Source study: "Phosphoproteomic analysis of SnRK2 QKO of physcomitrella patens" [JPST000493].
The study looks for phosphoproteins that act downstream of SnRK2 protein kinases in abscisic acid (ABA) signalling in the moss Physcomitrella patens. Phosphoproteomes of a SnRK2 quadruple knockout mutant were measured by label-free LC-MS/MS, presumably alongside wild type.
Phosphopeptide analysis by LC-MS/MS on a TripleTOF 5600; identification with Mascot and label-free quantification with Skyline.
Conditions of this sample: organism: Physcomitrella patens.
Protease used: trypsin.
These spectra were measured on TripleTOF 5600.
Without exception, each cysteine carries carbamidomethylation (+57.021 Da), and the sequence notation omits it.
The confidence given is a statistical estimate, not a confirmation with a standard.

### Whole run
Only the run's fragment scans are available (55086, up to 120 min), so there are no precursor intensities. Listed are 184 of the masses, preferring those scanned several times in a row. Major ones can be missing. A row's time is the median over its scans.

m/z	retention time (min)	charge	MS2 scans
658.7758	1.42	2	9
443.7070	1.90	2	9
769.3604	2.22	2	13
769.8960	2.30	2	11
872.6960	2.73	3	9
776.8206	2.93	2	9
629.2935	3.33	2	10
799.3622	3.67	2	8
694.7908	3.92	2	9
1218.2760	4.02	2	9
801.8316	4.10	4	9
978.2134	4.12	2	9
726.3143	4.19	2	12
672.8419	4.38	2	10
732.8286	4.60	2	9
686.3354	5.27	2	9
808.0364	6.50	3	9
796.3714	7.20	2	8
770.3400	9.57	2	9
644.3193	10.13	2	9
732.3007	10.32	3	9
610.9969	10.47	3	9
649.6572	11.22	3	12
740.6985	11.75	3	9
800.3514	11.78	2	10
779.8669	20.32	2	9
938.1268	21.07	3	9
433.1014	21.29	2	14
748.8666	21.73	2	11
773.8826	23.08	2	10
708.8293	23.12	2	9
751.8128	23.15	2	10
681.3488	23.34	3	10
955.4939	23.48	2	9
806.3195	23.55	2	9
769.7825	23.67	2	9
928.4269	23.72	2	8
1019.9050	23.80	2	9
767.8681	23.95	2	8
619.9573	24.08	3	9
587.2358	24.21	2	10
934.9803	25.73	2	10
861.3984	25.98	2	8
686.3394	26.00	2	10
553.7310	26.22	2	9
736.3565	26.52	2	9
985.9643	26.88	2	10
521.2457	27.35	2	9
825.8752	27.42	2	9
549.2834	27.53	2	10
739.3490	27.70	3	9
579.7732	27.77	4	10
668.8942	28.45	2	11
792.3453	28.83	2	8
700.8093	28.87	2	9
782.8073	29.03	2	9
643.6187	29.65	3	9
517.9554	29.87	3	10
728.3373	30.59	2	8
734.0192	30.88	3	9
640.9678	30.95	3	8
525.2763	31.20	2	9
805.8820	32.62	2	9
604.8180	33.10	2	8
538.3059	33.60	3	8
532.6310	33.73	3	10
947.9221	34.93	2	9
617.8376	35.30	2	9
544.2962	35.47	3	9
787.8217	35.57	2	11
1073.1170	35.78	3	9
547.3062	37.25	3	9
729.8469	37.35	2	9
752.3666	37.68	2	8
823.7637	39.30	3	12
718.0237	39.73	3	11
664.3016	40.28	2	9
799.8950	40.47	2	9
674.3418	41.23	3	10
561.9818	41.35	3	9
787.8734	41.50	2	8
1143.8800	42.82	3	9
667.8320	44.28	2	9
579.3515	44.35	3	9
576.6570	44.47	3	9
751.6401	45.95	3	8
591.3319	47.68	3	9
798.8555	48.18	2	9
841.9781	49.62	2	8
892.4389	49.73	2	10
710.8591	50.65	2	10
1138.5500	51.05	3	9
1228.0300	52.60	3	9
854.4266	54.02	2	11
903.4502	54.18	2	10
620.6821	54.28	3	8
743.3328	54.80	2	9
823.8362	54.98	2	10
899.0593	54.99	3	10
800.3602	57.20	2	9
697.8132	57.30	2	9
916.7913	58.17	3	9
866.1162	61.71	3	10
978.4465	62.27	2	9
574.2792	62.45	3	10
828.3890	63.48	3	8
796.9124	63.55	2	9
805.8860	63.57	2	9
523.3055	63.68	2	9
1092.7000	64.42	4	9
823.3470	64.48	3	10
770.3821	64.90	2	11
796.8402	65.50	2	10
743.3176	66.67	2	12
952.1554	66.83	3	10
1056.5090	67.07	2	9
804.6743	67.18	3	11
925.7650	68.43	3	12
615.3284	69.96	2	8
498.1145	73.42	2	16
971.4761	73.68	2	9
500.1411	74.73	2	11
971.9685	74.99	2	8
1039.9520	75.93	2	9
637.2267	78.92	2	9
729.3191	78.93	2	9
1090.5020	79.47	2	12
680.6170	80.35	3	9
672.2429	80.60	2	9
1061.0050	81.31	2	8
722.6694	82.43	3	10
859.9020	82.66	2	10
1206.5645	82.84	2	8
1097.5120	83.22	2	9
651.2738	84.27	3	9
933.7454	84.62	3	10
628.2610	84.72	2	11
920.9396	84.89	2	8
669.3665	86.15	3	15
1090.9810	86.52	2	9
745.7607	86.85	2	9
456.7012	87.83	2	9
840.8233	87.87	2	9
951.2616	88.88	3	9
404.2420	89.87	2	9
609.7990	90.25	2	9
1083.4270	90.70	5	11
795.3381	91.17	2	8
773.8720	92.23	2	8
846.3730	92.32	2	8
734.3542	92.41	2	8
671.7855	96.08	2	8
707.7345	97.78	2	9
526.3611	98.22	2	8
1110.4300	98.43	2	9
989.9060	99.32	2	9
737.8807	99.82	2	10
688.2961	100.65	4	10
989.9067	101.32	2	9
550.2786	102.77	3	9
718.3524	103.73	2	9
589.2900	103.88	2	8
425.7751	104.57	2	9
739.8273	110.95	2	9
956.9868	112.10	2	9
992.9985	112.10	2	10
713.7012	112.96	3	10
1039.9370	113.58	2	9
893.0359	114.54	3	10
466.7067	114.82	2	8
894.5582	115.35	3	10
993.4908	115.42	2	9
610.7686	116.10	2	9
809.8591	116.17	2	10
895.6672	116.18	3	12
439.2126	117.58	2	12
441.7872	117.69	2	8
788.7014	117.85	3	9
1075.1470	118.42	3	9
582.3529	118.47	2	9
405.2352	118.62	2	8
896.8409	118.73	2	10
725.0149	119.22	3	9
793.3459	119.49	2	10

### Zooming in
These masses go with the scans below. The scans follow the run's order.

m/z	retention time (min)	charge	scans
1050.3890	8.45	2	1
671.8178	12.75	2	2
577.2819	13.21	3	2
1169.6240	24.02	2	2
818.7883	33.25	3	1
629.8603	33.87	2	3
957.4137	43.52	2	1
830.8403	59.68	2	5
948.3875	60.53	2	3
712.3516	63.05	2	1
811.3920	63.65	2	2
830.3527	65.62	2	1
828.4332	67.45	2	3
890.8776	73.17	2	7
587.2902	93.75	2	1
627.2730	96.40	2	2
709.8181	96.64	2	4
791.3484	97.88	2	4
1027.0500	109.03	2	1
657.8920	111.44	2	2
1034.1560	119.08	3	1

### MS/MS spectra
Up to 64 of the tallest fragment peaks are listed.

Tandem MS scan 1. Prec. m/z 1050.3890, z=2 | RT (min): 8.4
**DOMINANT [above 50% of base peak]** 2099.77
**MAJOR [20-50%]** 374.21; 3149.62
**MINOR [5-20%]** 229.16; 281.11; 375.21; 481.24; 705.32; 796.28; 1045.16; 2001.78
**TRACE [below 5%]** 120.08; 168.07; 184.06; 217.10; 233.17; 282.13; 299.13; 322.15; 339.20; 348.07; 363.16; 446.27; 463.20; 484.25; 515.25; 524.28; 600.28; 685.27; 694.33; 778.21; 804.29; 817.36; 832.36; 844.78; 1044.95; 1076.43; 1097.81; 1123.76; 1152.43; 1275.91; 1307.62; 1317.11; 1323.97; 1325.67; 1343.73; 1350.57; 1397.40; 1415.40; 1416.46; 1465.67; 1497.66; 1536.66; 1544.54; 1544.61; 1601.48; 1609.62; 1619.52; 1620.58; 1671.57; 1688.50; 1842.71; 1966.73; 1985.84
Explained peaks: y2 = 281.11; b4 = 484.25; y7 = 832.36; b14-18^2+ = 844.78; y9 = 1076.43; b16 = 1966.73; parent = 2099.77
Ranked matches:
1) EEPKEES[+79.9663]DEDM[+15.9949]GFSLFD (90%)

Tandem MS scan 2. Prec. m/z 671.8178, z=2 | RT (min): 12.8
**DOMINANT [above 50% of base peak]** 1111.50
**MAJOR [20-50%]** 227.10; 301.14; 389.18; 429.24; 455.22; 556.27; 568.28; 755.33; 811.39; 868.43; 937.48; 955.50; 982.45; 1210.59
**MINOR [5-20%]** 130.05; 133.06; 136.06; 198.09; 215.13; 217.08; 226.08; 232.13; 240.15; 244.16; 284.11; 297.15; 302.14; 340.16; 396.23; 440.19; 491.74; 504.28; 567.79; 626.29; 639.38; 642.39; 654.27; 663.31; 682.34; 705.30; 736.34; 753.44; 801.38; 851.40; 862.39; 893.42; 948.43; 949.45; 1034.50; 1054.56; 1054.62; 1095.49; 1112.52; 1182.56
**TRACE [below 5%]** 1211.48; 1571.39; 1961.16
Explained peaks: y1 = 133.06; y2 = 232.13; b2 = 301.14; internal PEVE = 455.22; b8^2+ = 491.74; b5 = 626.29; parent-17^2+ = 663.31; b6 = 755.33; b7 = 868.43; b8 = 982.45; b9 = 1111.50; b10 = 1210.59
Ranked matches:
1) YHPEVELNEVN (99%)

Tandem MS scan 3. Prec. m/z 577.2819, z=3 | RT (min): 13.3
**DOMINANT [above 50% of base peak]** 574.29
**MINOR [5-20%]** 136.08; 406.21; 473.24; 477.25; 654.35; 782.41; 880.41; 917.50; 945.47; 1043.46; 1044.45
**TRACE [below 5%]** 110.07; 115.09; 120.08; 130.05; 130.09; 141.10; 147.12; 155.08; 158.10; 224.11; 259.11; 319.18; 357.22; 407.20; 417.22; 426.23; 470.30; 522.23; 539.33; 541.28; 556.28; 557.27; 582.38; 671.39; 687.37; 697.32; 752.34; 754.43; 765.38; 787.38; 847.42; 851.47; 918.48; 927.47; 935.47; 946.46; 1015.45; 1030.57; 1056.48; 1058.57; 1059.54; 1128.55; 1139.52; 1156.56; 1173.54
Explained peaks: immonium Y = 136.08; y1-17 = 158.10; y3 = 319.18; b3 = 357.22; y4 = 406.21; y8-17^2+ = 417.22; b4 = 470.30; b8-98^2+ = 473.24; y5 = 477.25; b8^2+ = 522.23; b5-98 = 539.33; y6-18 = 556.28; y6-17 = 557.27; y6 = 574.29; b6-98 = 654.35; y7 = 687.37; b12-18^2+ = 697.32; b6 = 752.34; b7-98 = 782.41; b7 = 880.41; b8-98 = 945.47; b8 = 1043.46; b9-98 = 1058.57; a9 = 1128.55; b9-17 = 1139.52; b9 = 1156.56
Ranked matches:
1) LSRIS[+79.9663]DQYLPASGSR (90%)
2) LS[+79.9663]RISDQYLPASGSR (5%)
These differ only in where the modification sits.

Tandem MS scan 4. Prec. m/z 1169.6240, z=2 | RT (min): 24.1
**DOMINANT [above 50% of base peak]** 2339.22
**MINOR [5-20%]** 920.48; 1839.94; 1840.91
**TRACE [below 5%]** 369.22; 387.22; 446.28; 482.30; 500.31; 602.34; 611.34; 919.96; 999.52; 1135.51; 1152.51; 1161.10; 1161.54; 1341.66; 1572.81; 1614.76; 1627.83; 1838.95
Explained peaks: b4-18 = 369.22; b4 = 387.22; b5-18 = 482.30; b5 = 500.31; y5 = 602.34; y18^2+ = 919.96; parent-17^2+ = 1161.10; y16 = 1627.83; y18 = 1838.95
Ranked matches:
1) TVVSIPNGPSELAVTEAAWGLAR (60%)

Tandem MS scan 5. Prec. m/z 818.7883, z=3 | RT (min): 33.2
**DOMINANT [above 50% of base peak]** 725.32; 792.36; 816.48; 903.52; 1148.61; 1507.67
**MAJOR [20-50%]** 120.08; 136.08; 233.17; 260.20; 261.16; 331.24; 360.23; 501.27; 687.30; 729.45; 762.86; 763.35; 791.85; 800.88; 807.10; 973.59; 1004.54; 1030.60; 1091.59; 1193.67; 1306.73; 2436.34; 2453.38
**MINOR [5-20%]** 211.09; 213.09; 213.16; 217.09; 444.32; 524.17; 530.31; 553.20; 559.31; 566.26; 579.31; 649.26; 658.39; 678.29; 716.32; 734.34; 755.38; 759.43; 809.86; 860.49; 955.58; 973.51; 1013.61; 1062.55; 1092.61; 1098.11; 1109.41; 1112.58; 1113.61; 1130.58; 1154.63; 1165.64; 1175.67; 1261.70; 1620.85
Explained peaks: immonium Y = 136.08; internal LV = 213.16; a2 = 233.17; y2 = 260.20; b2 = 261.16; y3 = 331.24; b3 = 360.23; y4 = 444.32; b7 = 658.39; y7 = 729.45; b8 = 759.43; y8 = 816.48; b9 = 860.49; y9 = 903.52; b10-18 = 955.58; b10 = 973.59; y10 = 1004.54; b11 = 1030.60; y11 = 1091.59; y12-18 = 1130.58; y12 = 1148.61; b12-18 = 1175.67; b12 = 1193.67; y13 = 1261.70; b13 = 1306.73; b17-18 = 1620.85
Ranked matches:
1) FLVLGGATTIGYLGSTSSGDLLAIK (99%)

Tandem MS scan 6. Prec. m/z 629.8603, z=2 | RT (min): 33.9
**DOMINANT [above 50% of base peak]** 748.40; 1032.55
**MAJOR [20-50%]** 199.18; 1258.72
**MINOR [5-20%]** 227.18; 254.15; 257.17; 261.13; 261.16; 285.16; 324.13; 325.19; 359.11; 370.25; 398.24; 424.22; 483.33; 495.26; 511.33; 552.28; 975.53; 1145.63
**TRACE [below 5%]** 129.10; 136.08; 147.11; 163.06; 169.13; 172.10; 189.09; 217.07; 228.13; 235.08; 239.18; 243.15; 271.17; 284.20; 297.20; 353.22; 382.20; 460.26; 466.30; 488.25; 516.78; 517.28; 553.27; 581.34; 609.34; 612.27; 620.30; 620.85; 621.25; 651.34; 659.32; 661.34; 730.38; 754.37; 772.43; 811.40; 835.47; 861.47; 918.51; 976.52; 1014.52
Explained peaks: immonium Y = 136.08; y1 = 147.11; a2 = 199.18; b2 = 227.18; internal PVG = 254.15; y3 = 261.16; b3 = 284.20; internal IGGG = 285.16; internal GGLP = 325.19; a5 = 370.25; b5 = 398.24; y4 = 424.22; a6 = 483.33; internal PVGAY = 488.25; y5 = 495.26; b6 = 511.33; y12^2+ = 516.78; y6 = 552.28; parent-18^2+ = 620.85; y7 = 651.34; y8 = 748.40; y9 = 861.47; y10 = 918.51; y11 = 975.53; y12 = 1032.55; y13 = 1145.63; parent = 1258.72
Ranked matches:
1) IIGGGLPVGAYGGK (99%)

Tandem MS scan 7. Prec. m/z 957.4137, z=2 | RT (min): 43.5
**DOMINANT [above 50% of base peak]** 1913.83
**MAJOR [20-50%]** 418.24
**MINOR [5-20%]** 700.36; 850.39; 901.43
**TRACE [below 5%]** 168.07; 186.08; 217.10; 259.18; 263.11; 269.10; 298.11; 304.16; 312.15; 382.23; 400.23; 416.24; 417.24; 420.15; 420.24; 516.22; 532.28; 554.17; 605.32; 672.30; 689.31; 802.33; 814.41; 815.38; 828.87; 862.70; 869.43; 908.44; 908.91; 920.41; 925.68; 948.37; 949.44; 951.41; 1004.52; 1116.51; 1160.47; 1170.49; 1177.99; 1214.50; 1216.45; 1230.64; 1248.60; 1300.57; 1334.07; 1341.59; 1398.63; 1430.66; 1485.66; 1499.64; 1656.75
Explained peaks: y2 = 304.16; y3 = 417.24; y4 = 532.28; y6 = 700.36; b8-98 = 802.33; y7 = 814.41; y8 = 901.43; parent-98^2+ = 908.44; b11-98 = 1116.51; b11 = 1214.50; y13 = 1499.64; parent = 1913.83
Ranked matches:
1) LSVDGNM[+15.9949]S[+79.9663]ISNPADLER (55%)
2) LS[+79.9663]VDGNM[+15.9949]SISNPADLER (30%)
These differ only in where the modification sits.

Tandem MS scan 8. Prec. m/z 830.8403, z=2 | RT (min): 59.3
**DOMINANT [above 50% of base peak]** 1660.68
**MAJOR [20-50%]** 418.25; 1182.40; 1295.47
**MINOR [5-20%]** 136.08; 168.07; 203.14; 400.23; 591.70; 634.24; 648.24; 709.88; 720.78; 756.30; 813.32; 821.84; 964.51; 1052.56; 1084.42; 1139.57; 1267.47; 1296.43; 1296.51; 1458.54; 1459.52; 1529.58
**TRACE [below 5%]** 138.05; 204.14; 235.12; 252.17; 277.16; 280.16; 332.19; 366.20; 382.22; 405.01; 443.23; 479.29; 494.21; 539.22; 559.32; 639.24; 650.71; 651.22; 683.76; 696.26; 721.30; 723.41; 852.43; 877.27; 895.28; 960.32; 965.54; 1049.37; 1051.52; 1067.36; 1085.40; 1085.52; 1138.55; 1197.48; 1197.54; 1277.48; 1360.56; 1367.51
Explained peaks: immonium Y = 136.08; y2 = 203.14; y3 = 366.20; y4 = 479.29; b11^2+ = 591.70; b12-18^2+ = 639.24; b12^2+ = 648.24; b7-98 = 696.26; b13-18^2+ = 720.78; b14-18^2+ = 756.30; parent-18^2+ = 821.84; b8-18 = 877.27; b8 = 895.28; b10-18 = 1049.37; b10 = 1067.36; b11-98 = 1084.42; b11 = 1182.40; b12-98 = 1197.48; b12-18 = 1277.48; b12 = 1295.47; b13-98 = 1360.56; b13 = 1458.54; b14 = 1529.58; parent = 1660.68
Ranked matches:
1) SDSAS[+79.9663]HETTADLYAL (60%)
2) SDS[+79.9663]ASHETTADLYAL (25%)
3) S[+79.9663]DSASHETTADLYAL (10%)
These differ only in where the modification sits.

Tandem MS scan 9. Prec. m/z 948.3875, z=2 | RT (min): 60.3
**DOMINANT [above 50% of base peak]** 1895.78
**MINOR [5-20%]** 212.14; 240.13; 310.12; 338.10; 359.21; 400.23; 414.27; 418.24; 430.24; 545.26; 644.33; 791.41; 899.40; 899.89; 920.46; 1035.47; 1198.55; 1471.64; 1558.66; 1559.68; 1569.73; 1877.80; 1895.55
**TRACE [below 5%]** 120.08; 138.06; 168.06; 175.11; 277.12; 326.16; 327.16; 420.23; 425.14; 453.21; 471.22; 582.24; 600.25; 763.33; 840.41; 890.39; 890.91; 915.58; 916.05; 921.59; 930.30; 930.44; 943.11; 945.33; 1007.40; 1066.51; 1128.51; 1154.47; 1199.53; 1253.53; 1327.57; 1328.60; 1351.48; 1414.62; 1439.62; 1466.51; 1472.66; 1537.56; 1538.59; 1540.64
Explained peaks: b3-98 = 240.13; internal EF = 277.12; a3 = 310.12; b4-98 = 327.16; y3 = 359.21; b4 = 425.14; y4 = 430.24; b6-98 = 471.22; y5 = 545.26; b7-98 = 600.25; y6 = 644.33; b8-98 = 763.33; y7 = 791.41; parent-98^2+ = 899.40; y8 = 920.46; b10-98 = 1007.40; y9 = 1035.47; b11-98 = 1154.47; y10 = 1198.55; b12-98 = 1253.53; y11 = 1327.57; y12 = 1414.62; b14-98 = 1439.62; b13 = 1466.51; y13 = 1471.64; b14 = 1537.56; y14-18 = 1540.64; y14 = 1558.66
Ranked matches:
1) S[+79.9663]GISGSEYDEFVDAPSR (99%)

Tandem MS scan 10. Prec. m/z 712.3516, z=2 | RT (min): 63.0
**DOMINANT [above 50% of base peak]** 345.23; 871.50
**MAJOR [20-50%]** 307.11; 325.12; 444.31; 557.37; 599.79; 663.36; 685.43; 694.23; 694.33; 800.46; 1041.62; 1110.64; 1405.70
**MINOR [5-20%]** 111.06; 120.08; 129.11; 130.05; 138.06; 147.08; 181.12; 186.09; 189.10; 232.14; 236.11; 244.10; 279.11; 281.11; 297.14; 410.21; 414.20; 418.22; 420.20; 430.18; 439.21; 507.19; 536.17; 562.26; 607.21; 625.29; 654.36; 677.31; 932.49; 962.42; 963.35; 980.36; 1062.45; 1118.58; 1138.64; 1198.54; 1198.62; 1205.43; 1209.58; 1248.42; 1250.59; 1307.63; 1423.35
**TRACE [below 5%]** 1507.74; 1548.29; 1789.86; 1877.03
Explained peaks: y2 = 232.14; y3 = 345.23; b5-17 = 536.17; y5 = 557.37; b6-17 = 607.21; parent-98^2+ = 663.36; y6 = 685.43; y7 = 800.46; y8 = 871.50; b9-18 = 962.42; y10 = 1041.62; b10-17 = 1062.45; y11-98 = 1110.64
Ranked matches:
1) QSS[+79.9663]GLADQLVLGR (70%)
2) QS[+79.9663]SGLADQLVLGR (25%)
These differ only in where the modification sits.

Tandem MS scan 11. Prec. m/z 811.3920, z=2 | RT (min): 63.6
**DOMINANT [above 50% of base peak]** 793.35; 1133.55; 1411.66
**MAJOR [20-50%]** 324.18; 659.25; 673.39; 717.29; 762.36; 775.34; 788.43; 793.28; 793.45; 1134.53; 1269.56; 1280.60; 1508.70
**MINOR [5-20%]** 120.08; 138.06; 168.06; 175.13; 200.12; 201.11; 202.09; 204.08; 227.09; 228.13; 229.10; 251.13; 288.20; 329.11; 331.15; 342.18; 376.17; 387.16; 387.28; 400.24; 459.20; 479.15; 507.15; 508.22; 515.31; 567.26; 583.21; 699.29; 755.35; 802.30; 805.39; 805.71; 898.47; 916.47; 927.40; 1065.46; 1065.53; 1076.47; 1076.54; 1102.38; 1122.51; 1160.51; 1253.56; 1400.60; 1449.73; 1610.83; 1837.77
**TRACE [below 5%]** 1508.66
Explained peaks: immonium F = 120.08; y2 = 288.20; b3-18 = 324.18; y10^2+ = 567.26; y6 = 673.39; y7 = 788.43; y8-18 = 898.47; y8 = 916.47; y9 = 1076.54; y10 = 1133.55; y11 = 1280.60; y12 = 1411.66; y13 = 1508.70
Ranked matches:
1) LPMFGCQDSAQVLR (99%)

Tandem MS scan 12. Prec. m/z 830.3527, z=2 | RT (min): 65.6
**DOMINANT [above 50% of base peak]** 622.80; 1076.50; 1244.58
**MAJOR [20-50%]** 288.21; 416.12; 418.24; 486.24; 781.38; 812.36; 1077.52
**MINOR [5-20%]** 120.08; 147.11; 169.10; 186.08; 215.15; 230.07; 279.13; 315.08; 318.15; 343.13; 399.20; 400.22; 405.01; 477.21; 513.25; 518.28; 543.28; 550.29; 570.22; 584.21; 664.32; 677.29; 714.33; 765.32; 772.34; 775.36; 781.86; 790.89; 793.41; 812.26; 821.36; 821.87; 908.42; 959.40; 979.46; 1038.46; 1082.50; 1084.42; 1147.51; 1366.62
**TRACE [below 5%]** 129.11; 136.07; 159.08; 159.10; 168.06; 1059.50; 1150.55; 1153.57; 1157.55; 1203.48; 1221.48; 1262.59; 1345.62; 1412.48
Explained peaks: immonium F = 120.08; internal PA = 169.10; y2 = 288.21; b2 = 315.08; b3-98 = 318.15; b3 = 416.12; b5-98 = 486.24; y4 = 550.29; b5 = 584.21; y11^2+ = 622.80; y12-18^2+ = 664.32; y6-18 = 775.36; parent-98^2+ = 781.38; parent-18^2+ = 821.36; y7 = 908.42; y8 = 979.46; y9 = 1076.50; y11 = 1244.58; y12 = 1345.62
Ranked matches:
1) S[+79.9663]FTPAPADNEFDLR (70%)
2) SFT[+79.9663]PAPADNEFDLR (25%)
These differ only in where the modification sits.

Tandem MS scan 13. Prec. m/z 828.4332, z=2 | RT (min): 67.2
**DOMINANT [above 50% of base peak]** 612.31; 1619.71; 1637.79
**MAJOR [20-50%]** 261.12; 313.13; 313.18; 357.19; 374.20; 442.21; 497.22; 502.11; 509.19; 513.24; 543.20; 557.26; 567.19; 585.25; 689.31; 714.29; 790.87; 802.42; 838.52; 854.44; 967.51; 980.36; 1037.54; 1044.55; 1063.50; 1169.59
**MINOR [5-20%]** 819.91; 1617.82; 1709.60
Explained peaks: y2 = 261.12; y3 = 374.20; b4 = 442.21; b5 = 513.24; b6 = 612.31; y7 = 802.42; parent-17^2+ = 819.91; b8 = 854.44; b9 = 967.51; b10-17 = 1037.54; y9 = 1044.55; b11 = 1169.59
Ranked matches:
1) NVNNAVEILSDILQN (99%)

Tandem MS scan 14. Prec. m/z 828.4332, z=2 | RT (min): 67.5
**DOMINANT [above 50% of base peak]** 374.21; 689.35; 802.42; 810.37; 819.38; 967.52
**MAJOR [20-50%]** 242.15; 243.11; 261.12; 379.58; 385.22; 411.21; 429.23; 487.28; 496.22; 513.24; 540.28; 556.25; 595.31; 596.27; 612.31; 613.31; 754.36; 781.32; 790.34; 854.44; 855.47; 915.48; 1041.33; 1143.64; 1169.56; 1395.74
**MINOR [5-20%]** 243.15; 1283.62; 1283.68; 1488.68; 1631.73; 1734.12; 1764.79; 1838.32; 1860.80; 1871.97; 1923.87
The same precursor as scan 13 and at about the same time. Shared peaks include that scan's b5, b6, b8, b9, y2, y3 and y7.
Explained peaks: y2 = 261.12; y3 = 374.21; y4 = 487.28; b5-17 = 496.22; b5 = 513.24; b6 = 612.31; y6 = 689.35; y7 = 802.42; b8 = 854.44; b9 = 967.52; y10 = 1143.64; b11 = 1169.56; b13 = 1395.74
Ranked matches:
1) NVNNAVEILSDILQN (99%)

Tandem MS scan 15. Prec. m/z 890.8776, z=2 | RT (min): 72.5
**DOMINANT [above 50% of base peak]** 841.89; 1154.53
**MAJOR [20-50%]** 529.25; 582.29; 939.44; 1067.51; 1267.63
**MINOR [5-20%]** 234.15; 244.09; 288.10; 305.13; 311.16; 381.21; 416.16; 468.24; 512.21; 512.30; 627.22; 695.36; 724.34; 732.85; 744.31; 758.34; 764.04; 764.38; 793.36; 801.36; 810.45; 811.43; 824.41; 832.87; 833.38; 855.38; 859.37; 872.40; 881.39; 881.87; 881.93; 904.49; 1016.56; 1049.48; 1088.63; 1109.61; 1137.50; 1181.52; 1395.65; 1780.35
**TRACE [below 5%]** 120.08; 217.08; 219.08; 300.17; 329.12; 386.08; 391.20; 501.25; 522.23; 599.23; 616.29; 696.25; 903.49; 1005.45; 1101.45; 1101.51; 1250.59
Explained peaks: immonium F = 120.08; b2 = 219.08; b3-98 = 288.10; y3 = 381.21; b3 = 386.08; b4-98 = 416.16; y4 = 468.24; b5-98 = 529.25; y5 = 582.29; b6-98 = 616.29; b5 = 627.22; y6 = 695.36; b6-18 = 696.25; y13-98^2+ = 732.85; y7 = 824.41; parent-98^2+ = 841.89; b8-98 = 859.37; parent-18^2+ = 881.87; y8 = 939.44; y9-18 = 1049.48; y9 = 1067.51; b10-98 = 1101.51; y10-17 = 1137.50; y10 = 1154.53; y11-17 = 1250.59; y11 = 1267.63
Ranked matches:
1) SMS[+79.9663]QLSQDEINSFSK (95%)

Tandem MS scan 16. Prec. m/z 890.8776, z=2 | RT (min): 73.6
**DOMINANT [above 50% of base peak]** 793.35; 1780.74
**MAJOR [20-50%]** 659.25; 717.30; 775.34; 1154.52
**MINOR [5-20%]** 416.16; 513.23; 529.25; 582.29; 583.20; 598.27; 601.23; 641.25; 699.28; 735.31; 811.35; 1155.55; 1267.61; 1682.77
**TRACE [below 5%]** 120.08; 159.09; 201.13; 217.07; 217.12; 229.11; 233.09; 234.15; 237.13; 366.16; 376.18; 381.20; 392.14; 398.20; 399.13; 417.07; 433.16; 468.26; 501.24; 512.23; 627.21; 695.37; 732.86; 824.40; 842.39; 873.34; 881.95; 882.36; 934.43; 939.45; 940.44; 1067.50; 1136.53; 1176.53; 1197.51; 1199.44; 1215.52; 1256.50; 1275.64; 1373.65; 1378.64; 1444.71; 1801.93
Same precursor as scan 15. The peaks in common include scan 15's b5, y5, y6, y7, y8, y9, y10 and y11.
Explained peaks: immonium F = 120.08; y2-17 = 217.12; y2 = 234.15; b4-98 = 416.16; b5-98 = 529.25; y5 = 582.29; b5 = 627.21; y6 = 695.37; y13-98^2+ = 732.86; y7 = 824.40; parent-17^2+ = 882.36; y8 = 939.45; y9 = 1067.50; y10-18 = 1136.53; y10 = 1154.52; b10 = 1199.44; b11-98 = 1215.52; y11 = 1267.61; y12-17 = 1378.64; parent = 1780.74
Ranked matches:
1) SMS[+79.9663]QLSQDEINSFSK (55%)
2) S[+79.9663]MSQLSQDEINSFSK (45%)
These differ only in where the modification sits.

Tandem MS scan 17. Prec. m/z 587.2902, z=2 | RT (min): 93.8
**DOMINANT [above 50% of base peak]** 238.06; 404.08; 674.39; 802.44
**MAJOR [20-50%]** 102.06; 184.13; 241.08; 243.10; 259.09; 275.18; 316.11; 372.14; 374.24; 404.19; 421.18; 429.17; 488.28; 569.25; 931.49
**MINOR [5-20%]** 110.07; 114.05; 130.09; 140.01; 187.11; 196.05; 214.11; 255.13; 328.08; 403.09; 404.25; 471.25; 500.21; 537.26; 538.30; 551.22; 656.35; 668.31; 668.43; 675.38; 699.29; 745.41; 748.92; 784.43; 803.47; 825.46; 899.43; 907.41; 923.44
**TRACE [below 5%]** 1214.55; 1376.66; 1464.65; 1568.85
Explained peaks: b1 = 114.05; internal EE-18 = 241.08; b2 = 243.10; internal EE = 259.09; y3 = 275.18; internal EEG = 316.11; b3 = 372.14; y4 = 374.24; b4 = 429.17; y5-17 = 471.25; y5 = 488.28; b5 = 500.21; y7 = 674.39; y8 = 745.41; y9-18 = 784.43; y9 = 802.44; y10 = 931.49
Ranked matches:
1) [+42.0106]-AEEGASVNVGAK (99%)

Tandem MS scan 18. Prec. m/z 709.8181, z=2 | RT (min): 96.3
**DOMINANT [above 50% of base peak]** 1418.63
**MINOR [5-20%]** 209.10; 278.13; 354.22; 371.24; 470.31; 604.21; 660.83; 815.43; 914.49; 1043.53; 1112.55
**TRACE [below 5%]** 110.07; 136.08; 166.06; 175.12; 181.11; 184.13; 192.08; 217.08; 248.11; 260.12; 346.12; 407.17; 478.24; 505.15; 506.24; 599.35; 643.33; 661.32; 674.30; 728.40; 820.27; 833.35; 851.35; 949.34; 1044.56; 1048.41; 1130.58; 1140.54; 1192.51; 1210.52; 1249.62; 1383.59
Explained peaks: immonium H = 110.07; y1 = 175.12; a2 = 181.11; b2 = 209.10; b3-98 = 278.13; b6^2+ = 346.12; y3-17 = 354.22; y3 = 371.24; b4-98 = 407.17; y4 = 470.31; b4 = 505.15; b5-98 = 506.24; y5 = 599.35; b5 = 604.21; parent-98^2+ = 660.83; y11^2+ = 674.30; y6 = 728.40; y7 = 815.43; b7 = 820.27; b8-98 = 851.35; y8 = 914.49; b8 = 949.34; y9 = 1043.53; b9 = 1048.41; y10-98 = 1112.55; y10-18 = 1192.51; y10 = 1210.52; y11-98 = 1249.62; parent = 1418.63
Ranked matches:
1) AHS[+79.9663]EVSEEVPVR (99%)

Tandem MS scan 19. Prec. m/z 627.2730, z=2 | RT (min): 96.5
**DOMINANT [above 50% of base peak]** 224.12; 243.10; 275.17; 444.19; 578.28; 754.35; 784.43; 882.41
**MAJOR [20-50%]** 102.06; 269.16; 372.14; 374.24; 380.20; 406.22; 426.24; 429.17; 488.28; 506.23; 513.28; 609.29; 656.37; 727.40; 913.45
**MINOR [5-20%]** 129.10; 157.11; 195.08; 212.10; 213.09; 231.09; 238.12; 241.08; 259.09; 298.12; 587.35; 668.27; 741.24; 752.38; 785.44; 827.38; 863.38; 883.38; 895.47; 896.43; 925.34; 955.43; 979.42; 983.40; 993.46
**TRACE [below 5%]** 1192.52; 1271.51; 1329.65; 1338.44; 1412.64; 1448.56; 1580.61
Against scan 17, this peptide measures about 79.97 Da heavier. The peaks in common include that scan's b2, b3, b4, y3, y4 and y5. Shifted by that mass: scan 17's y7 to 754.35, y9 to 882.41.
Explained peaks: b2 = 243.10; y3 = 275.17; b3 = 372.14; y4 = 374.24; b4 = 429.17; y5 = 488.28; y10^2+ = 506.23; parent-98^2+ = 578.28; y6 = 587.35; y7-98 = 656.37; y8-98 = 727.40; y7 = 754.35; y9-98 = 784.43; y9 = 882.41; y10-18 = 993.46
Ranked matches:
1) [+42.0106]-AEEGAS[+79.9663]VNVGAK (99%)

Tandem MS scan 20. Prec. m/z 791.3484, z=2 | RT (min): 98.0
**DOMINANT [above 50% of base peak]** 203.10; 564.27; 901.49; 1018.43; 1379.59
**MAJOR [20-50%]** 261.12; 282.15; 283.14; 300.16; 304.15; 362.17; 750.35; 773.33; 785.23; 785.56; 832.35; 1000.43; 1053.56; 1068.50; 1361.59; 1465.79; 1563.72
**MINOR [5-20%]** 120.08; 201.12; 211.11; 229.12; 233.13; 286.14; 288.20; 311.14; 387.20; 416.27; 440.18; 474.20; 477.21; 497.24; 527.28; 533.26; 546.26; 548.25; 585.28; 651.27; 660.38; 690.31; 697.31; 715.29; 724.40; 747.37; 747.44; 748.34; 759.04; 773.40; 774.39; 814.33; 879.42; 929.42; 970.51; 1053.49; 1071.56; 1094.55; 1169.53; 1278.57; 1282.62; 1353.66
Explained peaks: immonium F = 120.08; y2 = 203.10; internal PY = 261.12; a2 = 283.14; y3-18 = 286.14; y3 = 304.15; b2 = 311.14; internal PYT = 362.17; b3 = 440.18; y5-18 = 546.26; internal TYWP = 548.25; y5 = 564.27; b6-18 = 651.27; y6 = 750.35; b7-18 = 814.33; b7 = 832.35; b8-18 = 1000.43; b8 = 1018.43; b10 = 1278.57; b11-18 = 1361.59; b11 = 1379.59
Ranked matches:
1) FYEAGTYWPYTPS (99%)

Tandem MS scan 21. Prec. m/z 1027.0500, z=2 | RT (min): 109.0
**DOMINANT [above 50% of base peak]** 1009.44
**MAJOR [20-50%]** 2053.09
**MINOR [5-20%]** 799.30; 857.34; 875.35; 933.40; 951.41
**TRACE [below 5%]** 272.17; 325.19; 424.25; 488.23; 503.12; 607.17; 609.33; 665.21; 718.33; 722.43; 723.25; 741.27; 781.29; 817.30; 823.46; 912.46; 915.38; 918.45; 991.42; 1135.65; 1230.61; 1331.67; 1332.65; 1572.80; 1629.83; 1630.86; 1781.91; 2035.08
Explained peaks: y2 = 272.17; b3 = 325.19; b4 = 424.25; b7 = 609.33; y6 = 718.33; b8 = 722.43; b9 = 823.46; y8 = 918.45; b13 = 1135.65; y12 = 1230.61; y13 = 1331.67; y16 = 1572.80; y17 = 1629.83; b19 = 1781.91; parent = 2053.09
Ranked matches:
1) NPLVGGAITGAALSLTETDPR (90%)

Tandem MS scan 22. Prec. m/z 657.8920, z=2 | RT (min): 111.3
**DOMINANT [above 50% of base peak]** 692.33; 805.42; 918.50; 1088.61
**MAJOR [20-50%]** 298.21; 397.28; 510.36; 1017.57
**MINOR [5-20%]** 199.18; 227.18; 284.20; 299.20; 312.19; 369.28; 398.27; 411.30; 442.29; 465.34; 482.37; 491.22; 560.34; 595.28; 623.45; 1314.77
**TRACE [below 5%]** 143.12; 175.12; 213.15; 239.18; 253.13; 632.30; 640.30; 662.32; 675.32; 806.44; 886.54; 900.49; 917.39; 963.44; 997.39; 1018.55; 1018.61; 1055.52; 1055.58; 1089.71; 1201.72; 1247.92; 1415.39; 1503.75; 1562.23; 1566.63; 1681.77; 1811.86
Explained peaks: y1 = 175.12; a2 = 199.18; b2 = 227.18; internal IAV = 284.20; b3 = 298.21; b4 = 397.28; a5 = 482.37; y4-17 = 491.22; b5 = 510.36; y5 = 595.28; b6 = 623.45; y6-17 = 675.32; y6 = 692.33; y7 = 805.42; y8-18 = 900.49; y8 = 918.50; y9 = 1017.57; y10 = 1088.61; parent = 1314.77
Ranked matches:
1) LIAVILPSFGER (99%)

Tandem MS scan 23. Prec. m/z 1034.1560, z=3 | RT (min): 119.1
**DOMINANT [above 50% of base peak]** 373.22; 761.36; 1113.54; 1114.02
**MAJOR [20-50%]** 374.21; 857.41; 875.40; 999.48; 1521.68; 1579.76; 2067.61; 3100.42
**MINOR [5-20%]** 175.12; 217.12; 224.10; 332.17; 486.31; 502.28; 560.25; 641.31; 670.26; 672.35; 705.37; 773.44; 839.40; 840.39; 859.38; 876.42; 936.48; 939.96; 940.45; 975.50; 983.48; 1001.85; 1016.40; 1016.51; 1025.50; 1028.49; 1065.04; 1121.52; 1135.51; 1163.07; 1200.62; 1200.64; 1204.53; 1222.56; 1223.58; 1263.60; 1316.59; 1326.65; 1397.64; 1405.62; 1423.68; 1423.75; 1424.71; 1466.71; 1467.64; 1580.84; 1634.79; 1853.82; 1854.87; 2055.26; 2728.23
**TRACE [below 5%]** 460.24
Explained peaks: y3 = 373.22; y4 = 486.31; y15^2+ = 761.36; y7 = 773.44; b9-18 = 857.41; b9 = 875.40; y18^2+ = 939.96; y9 = 975.50; y19^2+ = 983.48; parent-17^3+ = 1028.49; y21^2+ = 1113.54; b11 = 1135.51; y22^2+ = 1163.07; y12 = 1200.62; b12-18 = 1204.53; b12 = 1222.56; y14-98 = 1326.65; b14 = 1466.71; y15 = 1521.68; b15 = 1579.76; y16 = 1634.79; b27 = 2728.23
Ranked matches:
1) TTNAATTDVPYSPFLPGS[+79.9663]PGASDSSLIPTR (90%)

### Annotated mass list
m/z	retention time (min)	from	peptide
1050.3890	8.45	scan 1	EEPKEES[+79.9663]DEDM[+15.9949]GFSLFD
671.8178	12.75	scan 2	YHPEVELNEVN
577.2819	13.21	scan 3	LSRIS[+79.9663]DQYLPASGSR (site uncertain)
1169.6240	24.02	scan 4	TVVSIPNGPSELAVTEAAWGLAR (uncertain)
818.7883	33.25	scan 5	FLVLGGATTIGYLGSTSSGDLLAIK
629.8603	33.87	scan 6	IIGGGLPVGAYGGK
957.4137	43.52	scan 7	LSVDGNM[+15.9949]S[+79.9663]ISNPADLER (site uncertain)
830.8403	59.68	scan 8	SDSAS[+79.9663]HETTADLYAL (site uncertain)
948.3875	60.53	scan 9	S[+79.9663]GISGSEYDEFVDAPSR
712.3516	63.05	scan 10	QSS[+79.9663]GLADQLVLGR (site uncertain)
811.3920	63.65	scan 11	LPMFGCQDSAQVLR
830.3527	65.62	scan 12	S[+79.9663]FTPAPADNEFDLR (site uncertain)
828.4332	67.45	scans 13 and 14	NVNNAVEILSDILQN
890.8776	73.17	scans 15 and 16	SMS[+79.9663]QLSQDEINSFSK
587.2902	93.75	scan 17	[+42.0106]-AEEGASVNVGAK
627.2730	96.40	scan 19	[+42.0106]-AEEGAS[+79.9663]VNVGAK
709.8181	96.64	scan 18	AHS[+79.9663]EVSEEVPVR
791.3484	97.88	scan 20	FYEAGTYWPYTPS
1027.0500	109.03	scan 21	NPLVGGAITGAALSLTETDPR
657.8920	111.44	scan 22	LIAVILPSFGER
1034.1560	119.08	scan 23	TTNAATTDVPYSPFLPGS[+79.9663]PGASDSSLIPTR